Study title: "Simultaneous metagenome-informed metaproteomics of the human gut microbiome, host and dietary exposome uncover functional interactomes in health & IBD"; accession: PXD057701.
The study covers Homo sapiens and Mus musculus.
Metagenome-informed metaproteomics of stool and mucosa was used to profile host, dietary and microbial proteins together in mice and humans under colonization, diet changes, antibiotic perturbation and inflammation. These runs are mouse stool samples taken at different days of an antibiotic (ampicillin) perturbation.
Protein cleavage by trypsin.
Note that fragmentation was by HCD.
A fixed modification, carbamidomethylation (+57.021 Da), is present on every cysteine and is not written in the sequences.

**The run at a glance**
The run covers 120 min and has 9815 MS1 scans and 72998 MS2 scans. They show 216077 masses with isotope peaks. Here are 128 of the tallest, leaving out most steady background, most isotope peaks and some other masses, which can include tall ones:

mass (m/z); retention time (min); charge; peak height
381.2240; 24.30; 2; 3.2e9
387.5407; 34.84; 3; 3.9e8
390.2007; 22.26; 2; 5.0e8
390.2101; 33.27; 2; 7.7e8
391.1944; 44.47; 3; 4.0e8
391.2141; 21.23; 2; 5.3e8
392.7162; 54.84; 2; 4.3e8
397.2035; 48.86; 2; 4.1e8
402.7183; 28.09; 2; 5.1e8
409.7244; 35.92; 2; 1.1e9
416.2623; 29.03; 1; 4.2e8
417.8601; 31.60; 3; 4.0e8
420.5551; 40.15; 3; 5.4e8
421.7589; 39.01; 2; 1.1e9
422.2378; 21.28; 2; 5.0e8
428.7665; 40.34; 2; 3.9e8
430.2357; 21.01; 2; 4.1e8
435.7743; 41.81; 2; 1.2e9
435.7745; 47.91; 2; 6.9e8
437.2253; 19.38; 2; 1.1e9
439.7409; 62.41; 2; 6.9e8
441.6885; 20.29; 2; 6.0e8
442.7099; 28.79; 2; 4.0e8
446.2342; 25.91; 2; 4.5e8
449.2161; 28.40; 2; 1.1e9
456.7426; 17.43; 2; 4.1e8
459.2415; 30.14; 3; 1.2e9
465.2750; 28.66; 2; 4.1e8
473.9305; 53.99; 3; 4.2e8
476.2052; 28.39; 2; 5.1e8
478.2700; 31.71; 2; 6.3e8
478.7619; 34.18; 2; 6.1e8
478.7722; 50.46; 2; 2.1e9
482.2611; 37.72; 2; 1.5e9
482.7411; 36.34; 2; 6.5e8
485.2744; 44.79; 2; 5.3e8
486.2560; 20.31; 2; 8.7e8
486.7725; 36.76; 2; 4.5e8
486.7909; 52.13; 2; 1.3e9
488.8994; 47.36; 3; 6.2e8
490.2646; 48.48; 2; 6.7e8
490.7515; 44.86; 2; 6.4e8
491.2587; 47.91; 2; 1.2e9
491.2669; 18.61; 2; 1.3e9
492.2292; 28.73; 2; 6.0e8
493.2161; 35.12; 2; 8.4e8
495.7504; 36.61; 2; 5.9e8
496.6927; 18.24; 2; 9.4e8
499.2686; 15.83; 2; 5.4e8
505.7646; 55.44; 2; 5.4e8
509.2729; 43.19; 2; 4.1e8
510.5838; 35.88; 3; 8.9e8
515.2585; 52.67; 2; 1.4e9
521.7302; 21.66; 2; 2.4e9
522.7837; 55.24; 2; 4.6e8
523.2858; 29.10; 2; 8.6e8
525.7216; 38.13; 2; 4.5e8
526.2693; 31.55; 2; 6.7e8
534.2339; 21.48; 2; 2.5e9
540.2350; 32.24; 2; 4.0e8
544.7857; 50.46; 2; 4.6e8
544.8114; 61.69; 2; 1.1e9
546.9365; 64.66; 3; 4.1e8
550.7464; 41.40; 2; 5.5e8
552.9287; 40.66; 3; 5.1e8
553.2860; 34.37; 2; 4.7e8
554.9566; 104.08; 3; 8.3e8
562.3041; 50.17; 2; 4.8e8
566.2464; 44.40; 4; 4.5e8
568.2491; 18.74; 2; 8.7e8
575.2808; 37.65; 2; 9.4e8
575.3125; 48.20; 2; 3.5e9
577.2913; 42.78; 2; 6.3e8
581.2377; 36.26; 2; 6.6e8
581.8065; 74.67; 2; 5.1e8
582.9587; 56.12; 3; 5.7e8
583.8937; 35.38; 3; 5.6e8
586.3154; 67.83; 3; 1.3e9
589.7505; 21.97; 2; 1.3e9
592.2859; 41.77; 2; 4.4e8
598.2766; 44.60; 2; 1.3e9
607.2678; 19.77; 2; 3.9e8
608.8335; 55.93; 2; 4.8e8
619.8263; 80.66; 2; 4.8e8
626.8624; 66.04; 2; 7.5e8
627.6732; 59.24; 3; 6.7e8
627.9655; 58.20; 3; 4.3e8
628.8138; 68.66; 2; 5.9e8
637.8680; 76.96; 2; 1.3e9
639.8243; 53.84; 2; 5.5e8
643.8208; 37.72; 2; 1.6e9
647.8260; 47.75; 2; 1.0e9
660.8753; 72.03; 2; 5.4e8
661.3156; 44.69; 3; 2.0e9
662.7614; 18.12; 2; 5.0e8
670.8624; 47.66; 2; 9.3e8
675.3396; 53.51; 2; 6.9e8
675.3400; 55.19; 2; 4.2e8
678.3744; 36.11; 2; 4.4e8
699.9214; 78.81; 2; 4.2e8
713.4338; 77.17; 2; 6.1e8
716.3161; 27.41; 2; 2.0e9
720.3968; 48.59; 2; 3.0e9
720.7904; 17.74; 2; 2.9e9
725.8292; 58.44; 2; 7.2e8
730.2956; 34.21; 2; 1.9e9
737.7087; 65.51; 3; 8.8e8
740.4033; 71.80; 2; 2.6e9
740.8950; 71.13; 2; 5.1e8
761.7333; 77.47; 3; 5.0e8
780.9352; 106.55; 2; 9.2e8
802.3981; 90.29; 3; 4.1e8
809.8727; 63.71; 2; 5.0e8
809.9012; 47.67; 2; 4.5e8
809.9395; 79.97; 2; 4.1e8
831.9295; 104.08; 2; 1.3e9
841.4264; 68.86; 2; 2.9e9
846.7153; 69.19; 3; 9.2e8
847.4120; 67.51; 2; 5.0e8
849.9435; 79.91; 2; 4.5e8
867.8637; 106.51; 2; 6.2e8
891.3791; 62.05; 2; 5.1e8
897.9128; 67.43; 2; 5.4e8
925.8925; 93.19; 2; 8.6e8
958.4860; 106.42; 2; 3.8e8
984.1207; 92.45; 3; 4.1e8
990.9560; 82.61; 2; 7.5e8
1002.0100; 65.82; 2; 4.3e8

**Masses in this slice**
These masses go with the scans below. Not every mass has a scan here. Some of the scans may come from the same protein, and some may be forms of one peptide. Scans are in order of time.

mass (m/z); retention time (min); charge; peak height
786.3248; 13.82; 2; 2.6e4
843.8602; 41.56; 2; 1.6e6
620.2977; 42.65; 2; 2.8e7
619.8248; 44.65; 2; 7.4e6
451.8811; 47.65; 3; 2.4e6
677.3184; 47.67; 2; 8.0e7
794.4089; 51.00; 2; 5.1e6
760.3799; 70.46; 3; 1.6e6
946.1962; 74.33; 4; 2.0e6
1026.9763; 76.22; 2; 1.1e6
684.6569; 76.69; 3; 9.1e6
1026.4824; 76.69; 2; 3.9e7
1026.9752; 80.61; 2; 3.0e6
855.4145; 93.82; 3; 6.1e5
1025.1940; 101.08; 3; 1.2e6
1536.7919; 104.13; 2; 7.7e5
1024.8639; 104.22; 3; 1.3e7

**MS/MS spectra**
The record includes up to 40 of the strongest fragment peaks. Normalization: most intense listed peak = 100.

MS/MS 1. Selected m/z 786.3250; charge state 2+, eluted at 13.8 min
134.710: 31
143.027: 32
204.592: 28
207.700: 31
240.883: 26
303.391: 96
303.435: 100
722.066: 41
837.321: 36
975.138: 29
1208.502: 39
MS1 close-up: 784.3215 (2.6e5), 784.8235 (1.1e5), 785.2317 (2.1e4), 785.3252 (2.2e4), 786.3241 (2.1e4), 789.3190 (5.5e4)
Fragment matches:
837.32,y6
Best match: DEAGPAPPCMM[+15.9949]HSR, 15% or DEAGPAPPCM[+15.9949]MHSR, 15%
From: Tubulointerstitial nephritis antigen-like (TINAGL1, Q9GZM7, Homo sapiens), if the peptide is right

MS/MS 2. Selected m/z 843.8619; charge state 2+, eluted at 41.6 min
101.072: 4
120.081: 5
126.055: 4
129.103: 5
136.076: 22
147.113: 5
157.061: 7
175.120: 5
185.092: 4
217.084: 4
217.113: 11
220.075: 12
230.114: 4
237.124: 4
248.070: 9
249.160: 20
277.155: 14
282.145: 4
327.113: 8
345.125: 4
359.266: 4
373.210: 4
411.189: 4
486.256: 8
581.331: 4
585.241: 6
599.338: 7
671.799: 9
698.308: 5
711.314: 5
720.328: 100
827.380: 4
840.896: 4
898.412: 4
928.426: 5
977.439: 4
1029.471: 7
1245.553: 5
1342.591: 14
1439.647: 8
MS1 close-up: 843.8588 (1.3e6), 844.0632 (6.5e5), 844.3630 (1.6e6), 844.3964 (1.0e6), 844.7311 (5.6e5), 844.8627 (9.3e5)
Fragment matches:
175.12,y1
585.24,y4
827.38,y6
928.43,y7
1029.47,y8
1245.55,y10
1342.59,y11
671.80,y11 2+
1439.65,y12
720.33,y12 2+
248.07,b2
345.13,b3
711.31,y12-H2O 2+
327.11,b3-H2O
220.08,a2
185.09,internal-SP
217.08,internal-SE
282.15,internal-SPP
411.19,internal-PPSE
136.08,imm. Y
Best match: CSPPSETTELSCYR, 99%
From: CD177 antigen (Cd177, Q8R2S8, Mus musculus)

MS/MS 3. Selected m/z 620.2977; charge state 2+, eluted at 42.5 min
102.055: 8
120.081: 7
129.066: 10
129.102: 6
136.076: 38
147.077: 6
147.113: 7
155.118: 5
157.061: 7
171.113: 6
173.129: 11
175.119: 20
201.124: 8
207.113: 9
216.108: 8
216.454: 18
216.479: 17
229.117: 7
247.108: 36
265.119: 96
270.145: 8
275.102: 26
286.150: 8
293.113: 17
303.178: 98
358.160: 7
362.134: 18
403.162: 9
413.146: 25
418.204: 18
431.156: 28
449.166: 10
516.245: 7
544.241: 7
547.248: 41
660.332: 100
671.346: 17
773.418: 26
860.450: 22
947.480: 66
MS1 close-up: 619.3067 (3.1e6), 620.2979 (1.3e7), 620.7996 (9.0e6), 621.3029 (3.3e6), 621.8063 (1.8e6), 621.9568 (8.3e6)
Fragment matches:
175.12,y1
303.18,y2
418.20,y3
547.25,y4
660.33,y5
773.42,y6
860.45,y7
947.48,y8
293.11,b2
286.15,y2-NH3
275.10,b2-H2O
362.13,b3-H2O
449.17,b4-H2O
102.06,a1
265.12,a2
173.13,internal-SI-CO
201.12,internal-SI
358.16,internal-LED
136.08,imm. Y
Best match: EYSSILEDQR, 99%
From: Fibrinogen beta chain (Fgb, Q8K0E8, Mus musculus)

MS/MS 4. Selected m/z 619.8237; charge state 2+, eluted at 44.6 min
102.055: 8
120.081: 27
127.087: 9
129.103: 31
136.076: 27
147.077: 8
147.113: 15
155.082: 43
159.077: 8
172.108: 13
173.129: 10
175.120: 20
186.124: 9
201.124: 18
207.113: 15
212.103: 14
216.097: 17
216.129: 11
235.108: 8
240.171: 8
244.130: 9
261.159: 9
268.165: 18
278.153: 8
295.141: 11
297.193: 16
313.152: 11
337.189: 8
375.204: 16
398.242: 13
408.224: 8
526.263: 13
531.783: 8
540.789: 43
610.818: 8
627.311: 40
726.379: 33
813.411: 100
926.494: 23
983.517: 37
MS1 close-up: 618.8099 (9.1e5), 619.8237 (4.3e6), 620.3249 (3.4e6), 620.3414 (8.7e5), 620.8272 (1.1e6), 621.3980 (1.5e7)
Fragment matches:
175.12,y1
526.26,y4
627.31,y5
726.38,y6
813.41,y7
926.49,y8
983.52,y9
540.79,y10 2+
159.08,b2
313.15,b4
531.78,y10-H2O 2+
295.14,b4-H2O
408.22,b5-H2O
610.82,parent-H2O 2+
127.09,internal-GP-CO
155.08,internal-GP
173.13,internal-LS-CO
201.12,internal-LS
212.10,internal-GPG
268.17,internal-PGL
136.08,imm. Y
Best match: TGPGLSVTSYTR, 99%
From: CD177 antigen (Cd177, Q8R2S8, Mus musculus)

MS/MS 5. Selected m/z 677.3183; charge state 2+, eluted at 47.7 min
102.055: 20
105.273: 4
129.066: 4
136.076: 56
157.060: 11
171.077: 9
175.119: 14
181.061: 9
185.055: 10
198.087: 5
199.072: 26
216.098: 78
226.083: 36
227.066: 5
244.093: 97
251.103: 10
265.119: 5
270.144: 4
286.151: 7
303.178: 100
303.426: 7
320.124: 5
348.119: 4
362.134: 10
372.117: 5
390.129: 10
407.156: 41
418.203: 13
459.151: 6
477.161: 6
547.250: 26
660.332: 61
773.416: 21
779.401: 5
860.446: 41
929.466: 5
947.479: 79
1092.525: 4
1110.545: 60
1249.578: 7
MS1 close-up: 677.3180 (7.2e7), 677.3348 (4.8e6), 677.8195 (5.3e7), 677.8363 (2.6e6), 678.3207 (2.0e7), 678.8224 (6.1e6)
Against scan 3, this peptide measures about 114.04 Da heavier. Recurring here: that scan's y1, y2, y3, y4, y5, y6, y7 and y8. Moved by the same mass: scan 3's b2 to 407.16 (b3 here).
Fragment matches:
175.12,y1
303.18,y2
418.20,y3
547.25,y4
660.33,y5
773.42,y6
860.45,y7
947.48,y8
1110.55,y9
244.09,b2
407.16,b3
286.15,y2-NH3
929.47,y8-H2O
1092.53,y9-H2O
226.08,b2-H2O
227.07,b2-NH3
390.13,b3-NH3
477.16,b4-NH3
216.10,a2
251.10,internal-YS
102.06,imm. E
136.08,imm. Y
Best match: NEYSSILEDQR, 99%
From: Fibrinogen beta chain (Fgb, Q8K0E8, Mus musculus)

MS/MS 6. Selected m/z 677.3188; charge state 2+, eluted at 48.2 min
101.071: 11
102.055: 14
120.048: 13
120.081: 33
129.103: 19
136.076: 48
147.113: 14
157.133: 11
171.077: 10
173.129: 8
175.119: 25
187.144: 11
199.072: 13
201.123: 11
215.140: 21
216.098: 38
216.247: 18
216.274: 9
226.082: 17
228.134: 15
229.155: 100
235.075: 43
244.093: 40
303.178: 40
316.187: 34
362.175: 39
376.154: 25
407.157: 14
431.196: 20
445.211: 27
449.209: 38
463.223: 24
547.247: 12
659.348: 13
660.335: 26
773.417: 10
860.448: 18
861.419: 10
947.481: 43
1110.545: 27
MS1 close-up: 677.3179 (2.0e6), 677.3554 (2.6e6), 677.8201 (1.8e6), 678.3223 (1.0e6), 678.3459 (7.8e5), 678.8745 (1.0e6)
The same precursor as scan 5. Shared peaks include that scan's y1, y2, y4, y5, y6, y7, y8 and y9.
Fragment matches:
175.12,y1
303.18,y2
547.25,y4
660.34,y5
773.42,y6
860.45,y7
947.48,y8
1110.55,y9
244.09,b2
407.16,b3
226.08,b2-H2O
216.10,a2
101.07,imm. Q
102.06,imm. E
136.08,imm. Y
Best match: NEYSSILEDQR, 99%
From: Fibrinogen beta chain (Fgb, Q8K0E8, Mus musculus)

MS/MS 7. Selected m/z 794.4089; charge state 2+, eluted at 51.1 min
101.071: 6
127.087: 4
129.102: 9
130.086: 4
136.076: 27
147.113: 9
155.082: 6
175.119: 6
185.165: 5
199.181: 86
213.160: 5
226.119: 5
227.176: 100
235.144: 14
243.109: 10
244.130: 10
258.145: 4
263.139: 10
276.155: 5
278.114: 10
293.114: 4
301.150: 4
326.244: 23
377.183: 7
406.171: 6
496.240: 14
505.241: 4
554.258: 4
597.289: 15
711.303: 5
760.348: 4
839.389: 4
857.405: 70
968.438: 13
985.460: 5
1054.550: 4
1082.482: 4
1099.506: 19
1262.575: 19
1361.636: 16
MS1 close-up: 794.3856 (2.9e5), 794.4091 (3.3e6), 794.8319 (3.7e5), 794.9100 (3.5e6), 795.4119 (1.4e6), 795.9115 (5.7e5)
Fragment matches:
147.11,y1
276.16,y2
496.24,y4
597.29,y5
760.35,y6
857.41,y7
985.46,y8
1099.51,y9
1262.58,y10
1361.64,y11
227.18,b2
326.24,b3
129.10,y1-H2O
130.09,y1-NH3
258.15,y2-H2O
839.39,y7-H2O
968.44,y8-NH3
1082.48,y9-NH3
199.18,a2
185.17,internal-IV-CO
213.16,internal-IV
226.12,internal-QP
235.14,internal-VY-CO
243.11,internal-NQ
263.14,internal-VY
278.11,internal-YN
293.11,internal-YE
377.18,internal-VYN
406.17,internal-YNQ
505.24,internal-VYNQ
711.30,internal-PYTGYE
101.07,imm. Q
136.08,imm. Y
Best match: IIVYNQPYTGYEK, 99%
From: Carboxypeptidase Q (Cpq, Q9WVJ3, Mus musculus)

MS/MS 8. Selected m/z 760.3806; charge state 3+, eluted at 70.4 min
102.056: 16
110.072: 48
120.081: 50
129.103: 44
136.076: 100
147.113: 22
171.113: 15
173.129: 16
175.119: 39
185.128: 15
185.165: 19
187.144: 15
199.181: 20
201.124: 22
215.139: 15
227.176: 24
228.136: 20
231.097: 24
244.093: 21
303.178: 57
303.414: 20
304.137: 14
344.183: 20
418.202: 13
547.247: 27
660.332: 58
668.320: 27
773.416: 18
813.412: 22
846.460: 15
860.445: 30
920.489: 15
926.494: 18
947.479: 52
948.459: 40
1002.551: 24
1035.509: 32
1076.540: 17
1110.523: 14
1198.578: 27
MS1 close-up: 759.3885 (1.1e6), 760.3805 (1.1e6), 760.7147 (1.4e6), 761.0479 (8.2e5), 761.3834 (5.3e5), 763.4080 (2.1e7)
Compared with scan 6, the neutral mass is about 925.50 Da heavier. Shared peaks include that scan's y1, y2, y4, y5, y6, y7 and y8.
Fragment matches:
175.12,y1
303.18,y2
418.20,y3
547.25,y4
660.33,y5
773.42,y6
860.45,y7
947.48,y8
813.41,b7
926.49,b8
173.13,internal-SI-CO
199.18,internal-IL-CO
201.12,internal-SI
227.18,internal-IL
228.14,internal-IN
244.09,internal-EN
102.06,imm. E
136.08,imm. Y
Best match: VKENENVINEYSSILEDQR, 98%
From: Fibrinogen beta chain (Fgb, Q8K0E8, Mus musculus)

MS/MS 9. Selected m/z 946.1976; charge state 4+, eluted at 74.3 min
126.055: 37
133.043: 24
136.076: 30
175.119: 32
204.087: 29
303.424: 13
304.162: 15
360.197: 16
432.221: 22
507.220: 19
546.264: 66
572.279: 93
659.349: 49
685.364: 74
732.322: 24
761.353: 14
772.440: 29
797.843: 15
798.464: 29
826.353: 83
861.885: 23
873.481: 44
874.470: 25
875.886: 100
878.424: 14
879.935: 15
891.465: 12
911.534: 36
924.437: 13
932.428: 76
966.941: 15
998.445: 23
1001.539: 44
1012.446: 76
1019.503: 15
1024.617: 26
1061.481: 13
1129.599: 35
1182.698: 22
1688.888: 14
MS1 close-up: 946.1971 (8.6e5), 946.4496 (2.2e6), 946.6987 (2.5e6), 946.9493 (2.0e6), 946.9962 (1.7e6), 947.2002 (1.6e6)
Fragment matches:
175.12,y1
304.16,y2
432.22,y3
546.26,y4
659.35,y5
772.44,y6
873.48,y7
1001.54,y8
1129.60,y9
924.44,b9
732.32,b14 2+
797.84,b15 2+
826.35,b16 2+
875.89,b17 2+
932.43,b18 2+
1012.45,b19 2+
133.04,imm. C(cam)
Best match: RPPDAGGCLHADTDMGVLCPTGCTLQQTLLNQER, 99%
From: Fibrinogen beta chain (Fgb, Q8K0E8, Mus musculus)

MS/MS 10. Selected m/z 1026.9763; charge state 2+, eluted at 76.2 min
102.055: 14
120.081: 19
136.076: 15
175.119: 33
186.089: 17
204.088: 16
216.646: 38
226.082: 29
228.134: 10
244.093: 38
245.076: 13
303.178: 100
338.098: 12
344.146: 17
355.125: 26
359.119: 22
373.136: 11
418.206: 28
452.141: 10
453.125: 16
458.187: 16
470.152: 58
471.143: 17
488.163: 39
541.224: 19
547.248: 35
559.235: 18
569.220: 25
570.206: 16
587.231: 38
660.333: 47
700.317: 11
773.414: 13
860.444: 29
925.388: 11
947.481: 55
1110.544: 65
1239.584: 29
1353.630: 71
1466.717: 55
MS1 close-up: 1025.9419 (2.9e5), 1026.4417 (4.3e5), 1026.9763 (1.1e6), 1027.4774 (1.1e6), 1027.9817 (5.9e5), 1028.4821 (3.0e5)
Against scan 8, the neutral mass is about 226.18 Da lighter. The peaks in common include scan 8's y1, y2, y3, y4, y5, y6, y7 and y8. Moved by the same mass: scan 8's b7 to 587.23 (b5 here), b8 to 700.32 (b6 here).
Fragment matches:
175.12,y1
303.18,y2
418.21,y3
547.25,y4
660.33,y5
773.41,y6
860.44,y7
947.48,y8
1110.54,y9
1239.58,y10
1353.63,y11
1466.72,y12
244.09,b2
373.14,b3
488.16,b4
587.23,b5
700.32,b6
226.08,b2-H2O
355.13,b3-H2O
470.15,b4-H2O
569.22,b5-H2O
570.21,b5-NH3
925.39,b8-H2O
102.06,a1
559.24,a5
228.13,internal-IN
245.08,internal-EN[+0.9840]
344.15,internal-EN[+0.9840]V
359.12,internal-NEN[+0.9840]
458.19,internal-NEN[+0.9840]V
136.08,imm. Y
Best match: ENEN[+0.9840]VINEYSSILEDQR, 99%
From: Fibrinogen beta chain (Fgb, Q8K0E8, Mus musculus)

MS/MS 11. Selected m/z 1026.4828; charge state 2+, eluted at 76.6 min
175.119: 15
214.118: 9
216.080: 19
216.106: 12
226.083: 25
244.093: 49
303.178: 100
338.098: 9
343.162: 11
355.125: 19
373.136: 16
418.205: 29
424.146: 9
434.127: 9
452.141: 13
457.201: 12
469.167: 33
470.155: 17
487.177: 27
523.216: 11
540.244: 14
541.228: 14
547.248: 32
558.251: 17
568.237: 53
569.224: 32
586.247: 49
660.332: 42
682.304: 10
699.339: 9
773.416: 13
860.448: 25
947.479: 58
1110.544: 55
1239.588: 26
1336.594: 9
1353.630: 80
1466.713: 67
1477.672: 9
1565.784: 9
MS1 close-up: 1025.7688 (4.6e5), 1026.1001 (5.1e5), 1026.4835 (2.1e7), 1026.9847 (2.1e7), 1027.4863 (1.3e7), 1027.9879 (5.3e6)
Relative to scan 10, this peptide measures about 0.99 Da lighter. The peaks in common include that scan's y5, y6, y7, y8, y9, y10, y11 and y12. Moved by the same mass: scan 10's b4 to 487.18, b5 to 586.25, b6 to 699.34.
Fragment matches:
175.12,y1
303.18,y2
418.21,y3
547.25,y4
660.33,y5
773.42,y6
860.45,y7
947.48,y8
1110.54,y9
1239.59,y10
1353.63,y11
1466.71,y12
1565.78,y13
244.09,b2
373.14,b3
487.18,b4
586.25,b5
699.34,b6
1336.59,y11-NH3
226.08,b2-H2O
355.13,b3-H2O
469.17,b4-H2O
470.16,b4-NH3
568.24,b5-H2O
569.22,b5-NH3
682.30,b6-NH3
558.25,a5
214.12,internal-NV
343.16,internal-ENV
457.20,internal-NENV
Best match: ENENVINEYSSILEDQR, 99%
From: Fibrinogen beta chain (Fgb, Q8K0E8, Mus musculus)

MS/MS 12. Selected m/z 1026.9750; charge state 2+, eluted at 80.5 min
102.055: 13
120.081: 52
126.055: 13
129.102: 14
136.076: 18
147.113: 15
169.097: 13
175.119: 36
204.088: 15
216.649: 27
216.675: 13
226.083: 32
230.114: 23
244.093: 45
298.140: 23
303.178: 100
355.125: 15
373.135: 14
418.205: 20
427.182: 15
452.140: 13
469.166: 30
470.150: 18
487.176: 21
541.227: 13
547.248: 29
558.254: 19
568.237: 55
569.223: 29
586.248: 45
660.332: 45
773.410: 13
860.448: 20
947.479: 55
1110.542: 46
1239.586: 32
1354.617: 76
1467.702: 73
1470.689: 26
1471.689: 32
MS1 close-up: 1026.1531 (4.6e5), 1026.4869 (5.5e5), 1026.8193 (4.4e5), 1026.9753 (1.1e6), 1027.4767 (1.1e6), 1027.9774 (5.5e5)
Same precursor as scan 10, but 4 min later. A modification may sit on another residue here, which would move the fragments between the two sites. Recurring here: that scan's y3, y4, y5, y6, y7, y8, y9 and y10.
Fragment matches:
175.12,y1
303.18,y2
418.21,y3
547.25,y4
660.33,y5
773.41,y6
860.45,y7
947.48,y8
1110.54,y9
1239.59,y10
1354.62,y11
1467.70,y12
244.09,b2
373.14,b3
487.18,b4
586.25,b5
226.08,b2-H2O
355.13,b3-H2O
469.17,b4-H2O
470.15,b4-NH3
568.24,b5-H2O
569.22,b5-NH3
102.06,a1
558.25,a5
136.08,imm. Y
Best match: ENENVIN[+0.9840]EYSSILEDQR, 99%
From: Fibrinogen beta chain (Fgb, Q8K0E8, Mus musculus)

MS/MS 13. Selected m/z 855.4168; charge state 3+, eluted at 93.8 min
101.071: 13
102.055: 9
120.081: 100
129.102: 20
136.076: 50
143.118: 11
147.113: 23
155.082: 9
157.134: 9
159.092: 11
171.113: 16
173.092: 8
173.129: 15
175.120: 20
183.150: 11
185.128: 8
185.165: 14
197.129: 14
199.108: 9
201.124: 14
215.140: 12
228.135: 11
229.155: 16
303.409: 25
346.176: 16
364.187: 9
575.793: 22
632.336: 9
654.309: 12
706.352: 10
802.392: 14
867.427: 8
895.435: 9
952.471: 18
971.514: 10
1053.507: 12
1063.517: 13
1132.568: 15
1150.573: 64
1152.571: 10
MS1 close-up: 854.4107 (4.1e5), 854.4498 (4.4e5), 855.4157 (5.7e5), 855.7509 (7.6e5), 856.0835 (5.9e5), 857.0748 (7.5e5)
Fragment matches:
147.11,y1
654.31,y6
895.44,y8
952.47,y9
1053.51,y10
1150.57,y11
575.79,y11 2+
632.34,y12 2+
364.19,b3
129.10,y1-H2O
1132.57,y11-H2O
346.18,b3-H2O
143.12,internal-GL-CO
171.11,internal-GL
173.13,internal-SL-CO
199.11,internal-PT
201.12,internal-SL
101.07,imm. Q
102.06,imm. E
120.08,imm. F
136.08,imm. Y
Best match: YSLVMEADSGTFLPTGLQFTGSDK, 90%
From: Carboxypeptidase Q (Cpq, Q9WVJ3, Mus musculus)

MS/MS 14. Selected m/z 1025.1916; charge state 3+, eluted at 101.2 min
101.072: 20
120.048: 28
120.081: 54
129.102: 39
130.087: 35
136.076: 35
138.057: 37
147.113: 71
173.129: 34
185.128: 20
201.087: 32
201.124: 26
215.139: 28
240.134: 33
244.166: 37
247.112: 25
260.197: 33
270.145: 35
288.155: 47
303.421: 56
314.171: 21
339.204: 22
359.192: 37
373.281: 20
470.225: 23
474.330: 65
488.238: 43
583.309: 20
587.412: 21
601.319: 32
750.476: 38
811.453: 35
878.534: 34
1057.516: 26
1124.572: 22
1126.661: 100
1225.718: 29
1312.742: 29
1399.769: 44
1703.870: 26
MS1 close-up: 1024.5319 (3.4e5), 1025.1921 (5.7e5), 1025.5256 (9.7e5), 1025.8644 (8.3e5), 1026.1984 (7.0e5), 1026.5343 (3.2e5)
Fragment matches:
147.11,y1
260.20,y2
373.28,y3
474.33,y4
587.41,y5
750.48,y6
878.53,y7
1225.72,y10
1312.74,y11
288.16,b3
359.19,b4
488.24,b5
601.32,b6
1057.52,b10
129.10,y1-H2O
130.09,y1-NH3
270.15,b3-H2O
470.23,b5-H2O
583.31,b6-H2O
173.13,internal-SI-CO
185.13,internal-IA
201.09,internal-AE
201.12,internal-SI
215.14,internal-LT
314.17,internal-IAE
101.07,imm. Q
120.08,imm. F
136.08,imm. Y
Best match: SSIAELNN[+0.9840]NIQSVSDTSSVTFQYLTLLK, 45% or SSIAELNNN[+0.9840]IQSVSDTSSVTFQYLTLLK, 30% or SSIAELN[+0.9840]NNIQSVSDTSSVTFQYLTLLK, 25%
From: Fibrinogen beta chain (Fgb, Q8K0E8, Mus musculus)

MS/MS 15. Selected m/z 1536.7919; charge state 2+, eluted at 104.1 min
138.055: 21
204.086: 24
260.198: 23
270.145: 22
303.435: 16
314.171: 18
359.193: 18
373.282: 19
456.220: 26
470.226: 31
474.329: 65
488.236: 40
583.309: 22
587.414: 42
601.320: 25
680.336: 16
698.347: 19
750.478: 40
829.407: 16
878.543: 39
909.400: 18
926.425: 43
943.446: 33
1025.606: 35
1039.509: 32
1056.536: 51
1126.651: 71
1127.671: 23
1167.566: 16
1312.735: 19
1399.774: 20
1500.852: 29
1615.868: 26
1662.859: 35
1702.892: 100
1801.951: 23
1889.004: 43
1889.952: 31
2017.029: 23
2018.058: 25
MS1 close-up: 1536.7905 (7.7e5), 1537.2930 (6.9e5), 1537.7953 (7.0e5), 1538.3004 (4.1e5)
Fragment matches:
260.20,y2
373.28,y3
474.33,y4
587.41,y5
750.48,y6
878.54,y7
1025.61,y8
1126.65,y9
1399.77,y12
1615.87,y14
1702.89,y15
1801.95,y16
1889.00,y17
359.19,b4
488.24,b5
601.32,b6
829.41,b8
943.45,b9
1056.54,b10
270.15,b3-H2O
470.23,b5-H2O
583.31,b6-H2O
926.43,b9-NH3
1039.51,b10-NH3
1167.57,b11-NH3
314.17,internal-IAE
456.22,internal-LNNN
Best match: SSIAELNNNIQSVSDTSSVTFQYLTLLK, 99%
From: Fibrinogen beta chain (Fgb, Q8K0E8, Mus musculus)

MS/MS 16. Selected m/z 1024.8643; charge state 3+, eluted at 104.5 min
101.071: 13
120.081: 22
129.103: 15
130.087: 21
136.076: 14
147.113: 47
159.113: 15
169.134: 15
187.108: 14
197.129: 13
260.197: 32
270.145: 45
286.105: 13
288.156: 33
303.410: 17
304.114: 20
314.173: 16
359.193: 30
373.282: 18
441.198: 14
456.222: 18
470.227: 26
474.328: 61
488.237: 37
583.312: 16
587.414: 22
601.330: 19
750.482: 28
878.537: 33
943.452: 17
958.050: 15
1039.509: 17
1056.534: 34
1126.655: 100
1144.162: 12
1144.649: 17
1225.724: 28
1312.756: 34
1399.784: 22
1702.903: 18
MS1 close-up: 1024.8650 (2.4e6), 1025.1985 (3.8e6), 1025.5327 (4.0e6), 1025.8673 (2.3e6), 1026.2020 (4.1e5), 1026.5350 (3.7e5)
The same neutral mass as scan 15, at another charge and at about the same time. Shared peaks include that scan's y3, y4, y5, y6, y7, y9, y12 and y15.
Fragment matches:
147.11,y1
260.20,y2
373.28,y3
474.33,y4
587.41,y5
750.48,y6
878.54,y7
1126.66,y9
1225.72,y10
1312.76,y11
1399.78,y12
1702.90,y15
288.16,b3
359.19,b4
488.24,b5
943.45,b9
1056.53,b10
129.10,y1-H2O
130.09,y1-NH3
270.15,b3-H2O
470.23,b5-H2O
583.31,b6-H2O
1039.51,b10-NH3
159.11,internal-SV-CO
187.11,internal-SV
286.11,internal-SDT-H2O
304.11,internal-SDT
314.17,internal-IAE
456.22,internal-LNNN
101.07,imm. Q
120.08,imm. F
136.08,imm. Y
Best match: SSIAELNNNIQSVSDTSSVTFQYLTLLK, 99%
From: Fibrinogen beta chain (Fgb, Q8K0E8, Mus musculus)

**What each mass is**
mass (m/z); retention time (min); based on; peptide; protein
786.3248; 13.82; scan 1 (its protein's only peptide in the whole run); DEAGPAPPCMM[+15.9949]HSR (only a guess); TINAGL1, if the peptide is right (rests on one peptide)
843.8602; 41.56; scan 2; CSPPSETTELSCYR; Cd177
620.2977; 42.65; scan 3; EYSSILEDQR; Fgb
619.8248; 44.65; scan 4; TGPGLSVTSYTR; Cd177
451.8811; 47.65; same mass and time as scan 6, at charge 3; NEYSSILEDQR; Fgb
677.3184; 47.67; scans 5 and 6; NEYSSILEDQR; Fgb
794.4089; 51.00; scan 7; IIVYNQPYTGYEK; Cpq
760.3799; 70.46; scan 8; VKENENVINEYSSILEDQR; Fgb
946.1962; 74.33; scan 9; RPPDAGGCLHADTDMGVLCPTGCTLQQTLLNQER; Fgb
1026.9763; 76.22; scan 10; ENEN[+0.9840]VINEYSSILEDQR; Fgb
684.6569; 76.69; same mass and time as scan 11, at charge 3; ENENVINEYSSILEDQR; Fgb
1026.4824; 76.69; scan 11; ENENVINEYSSILEDQR; Fgb
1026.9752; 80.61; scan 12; ENENVIN[+0.9840]EYSSILEDQR; Fgb
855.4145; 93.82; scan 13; YSLVMEADSGTFLPTGLQFTGSDK; Cpq
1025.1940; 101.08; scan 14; SSIAELNN[+0.9840]NIQSVSDTSSVTFQYLTLLK (site uncertain); Fgb
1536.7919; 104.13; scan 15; SSIAELNNNIQSVSDTSSVTFQYLTLLK; Fgb
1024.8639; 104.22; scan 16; SSIAELNNNIQSVSDTSSVTFQYLTLLK; Fgb

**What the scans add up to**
- Scans 2 and 4: 2 peptides of CD177 antigen (Cd177, Q8R2S8, Mus musculus). These scans cover residues 469-480 and 580-593 of its 817 residues.
- Scans 3, 5, 6, 8, 9, 10, 11, 12, 14, 15 and 16: 6 peptides of Fibrinogen beta chain (Fgb, Q8K0E8, Mus musculus). These scans cover residues 78-111, 115-142 and 152-170 of its 481 residues.
- Scans 7 and 13: 2 peptides of Carboxypeptidase Q (Cpq, Q9WVJ3, Mus musculus). These scans cover residues 168-180 and 355-378 of its 470 residues.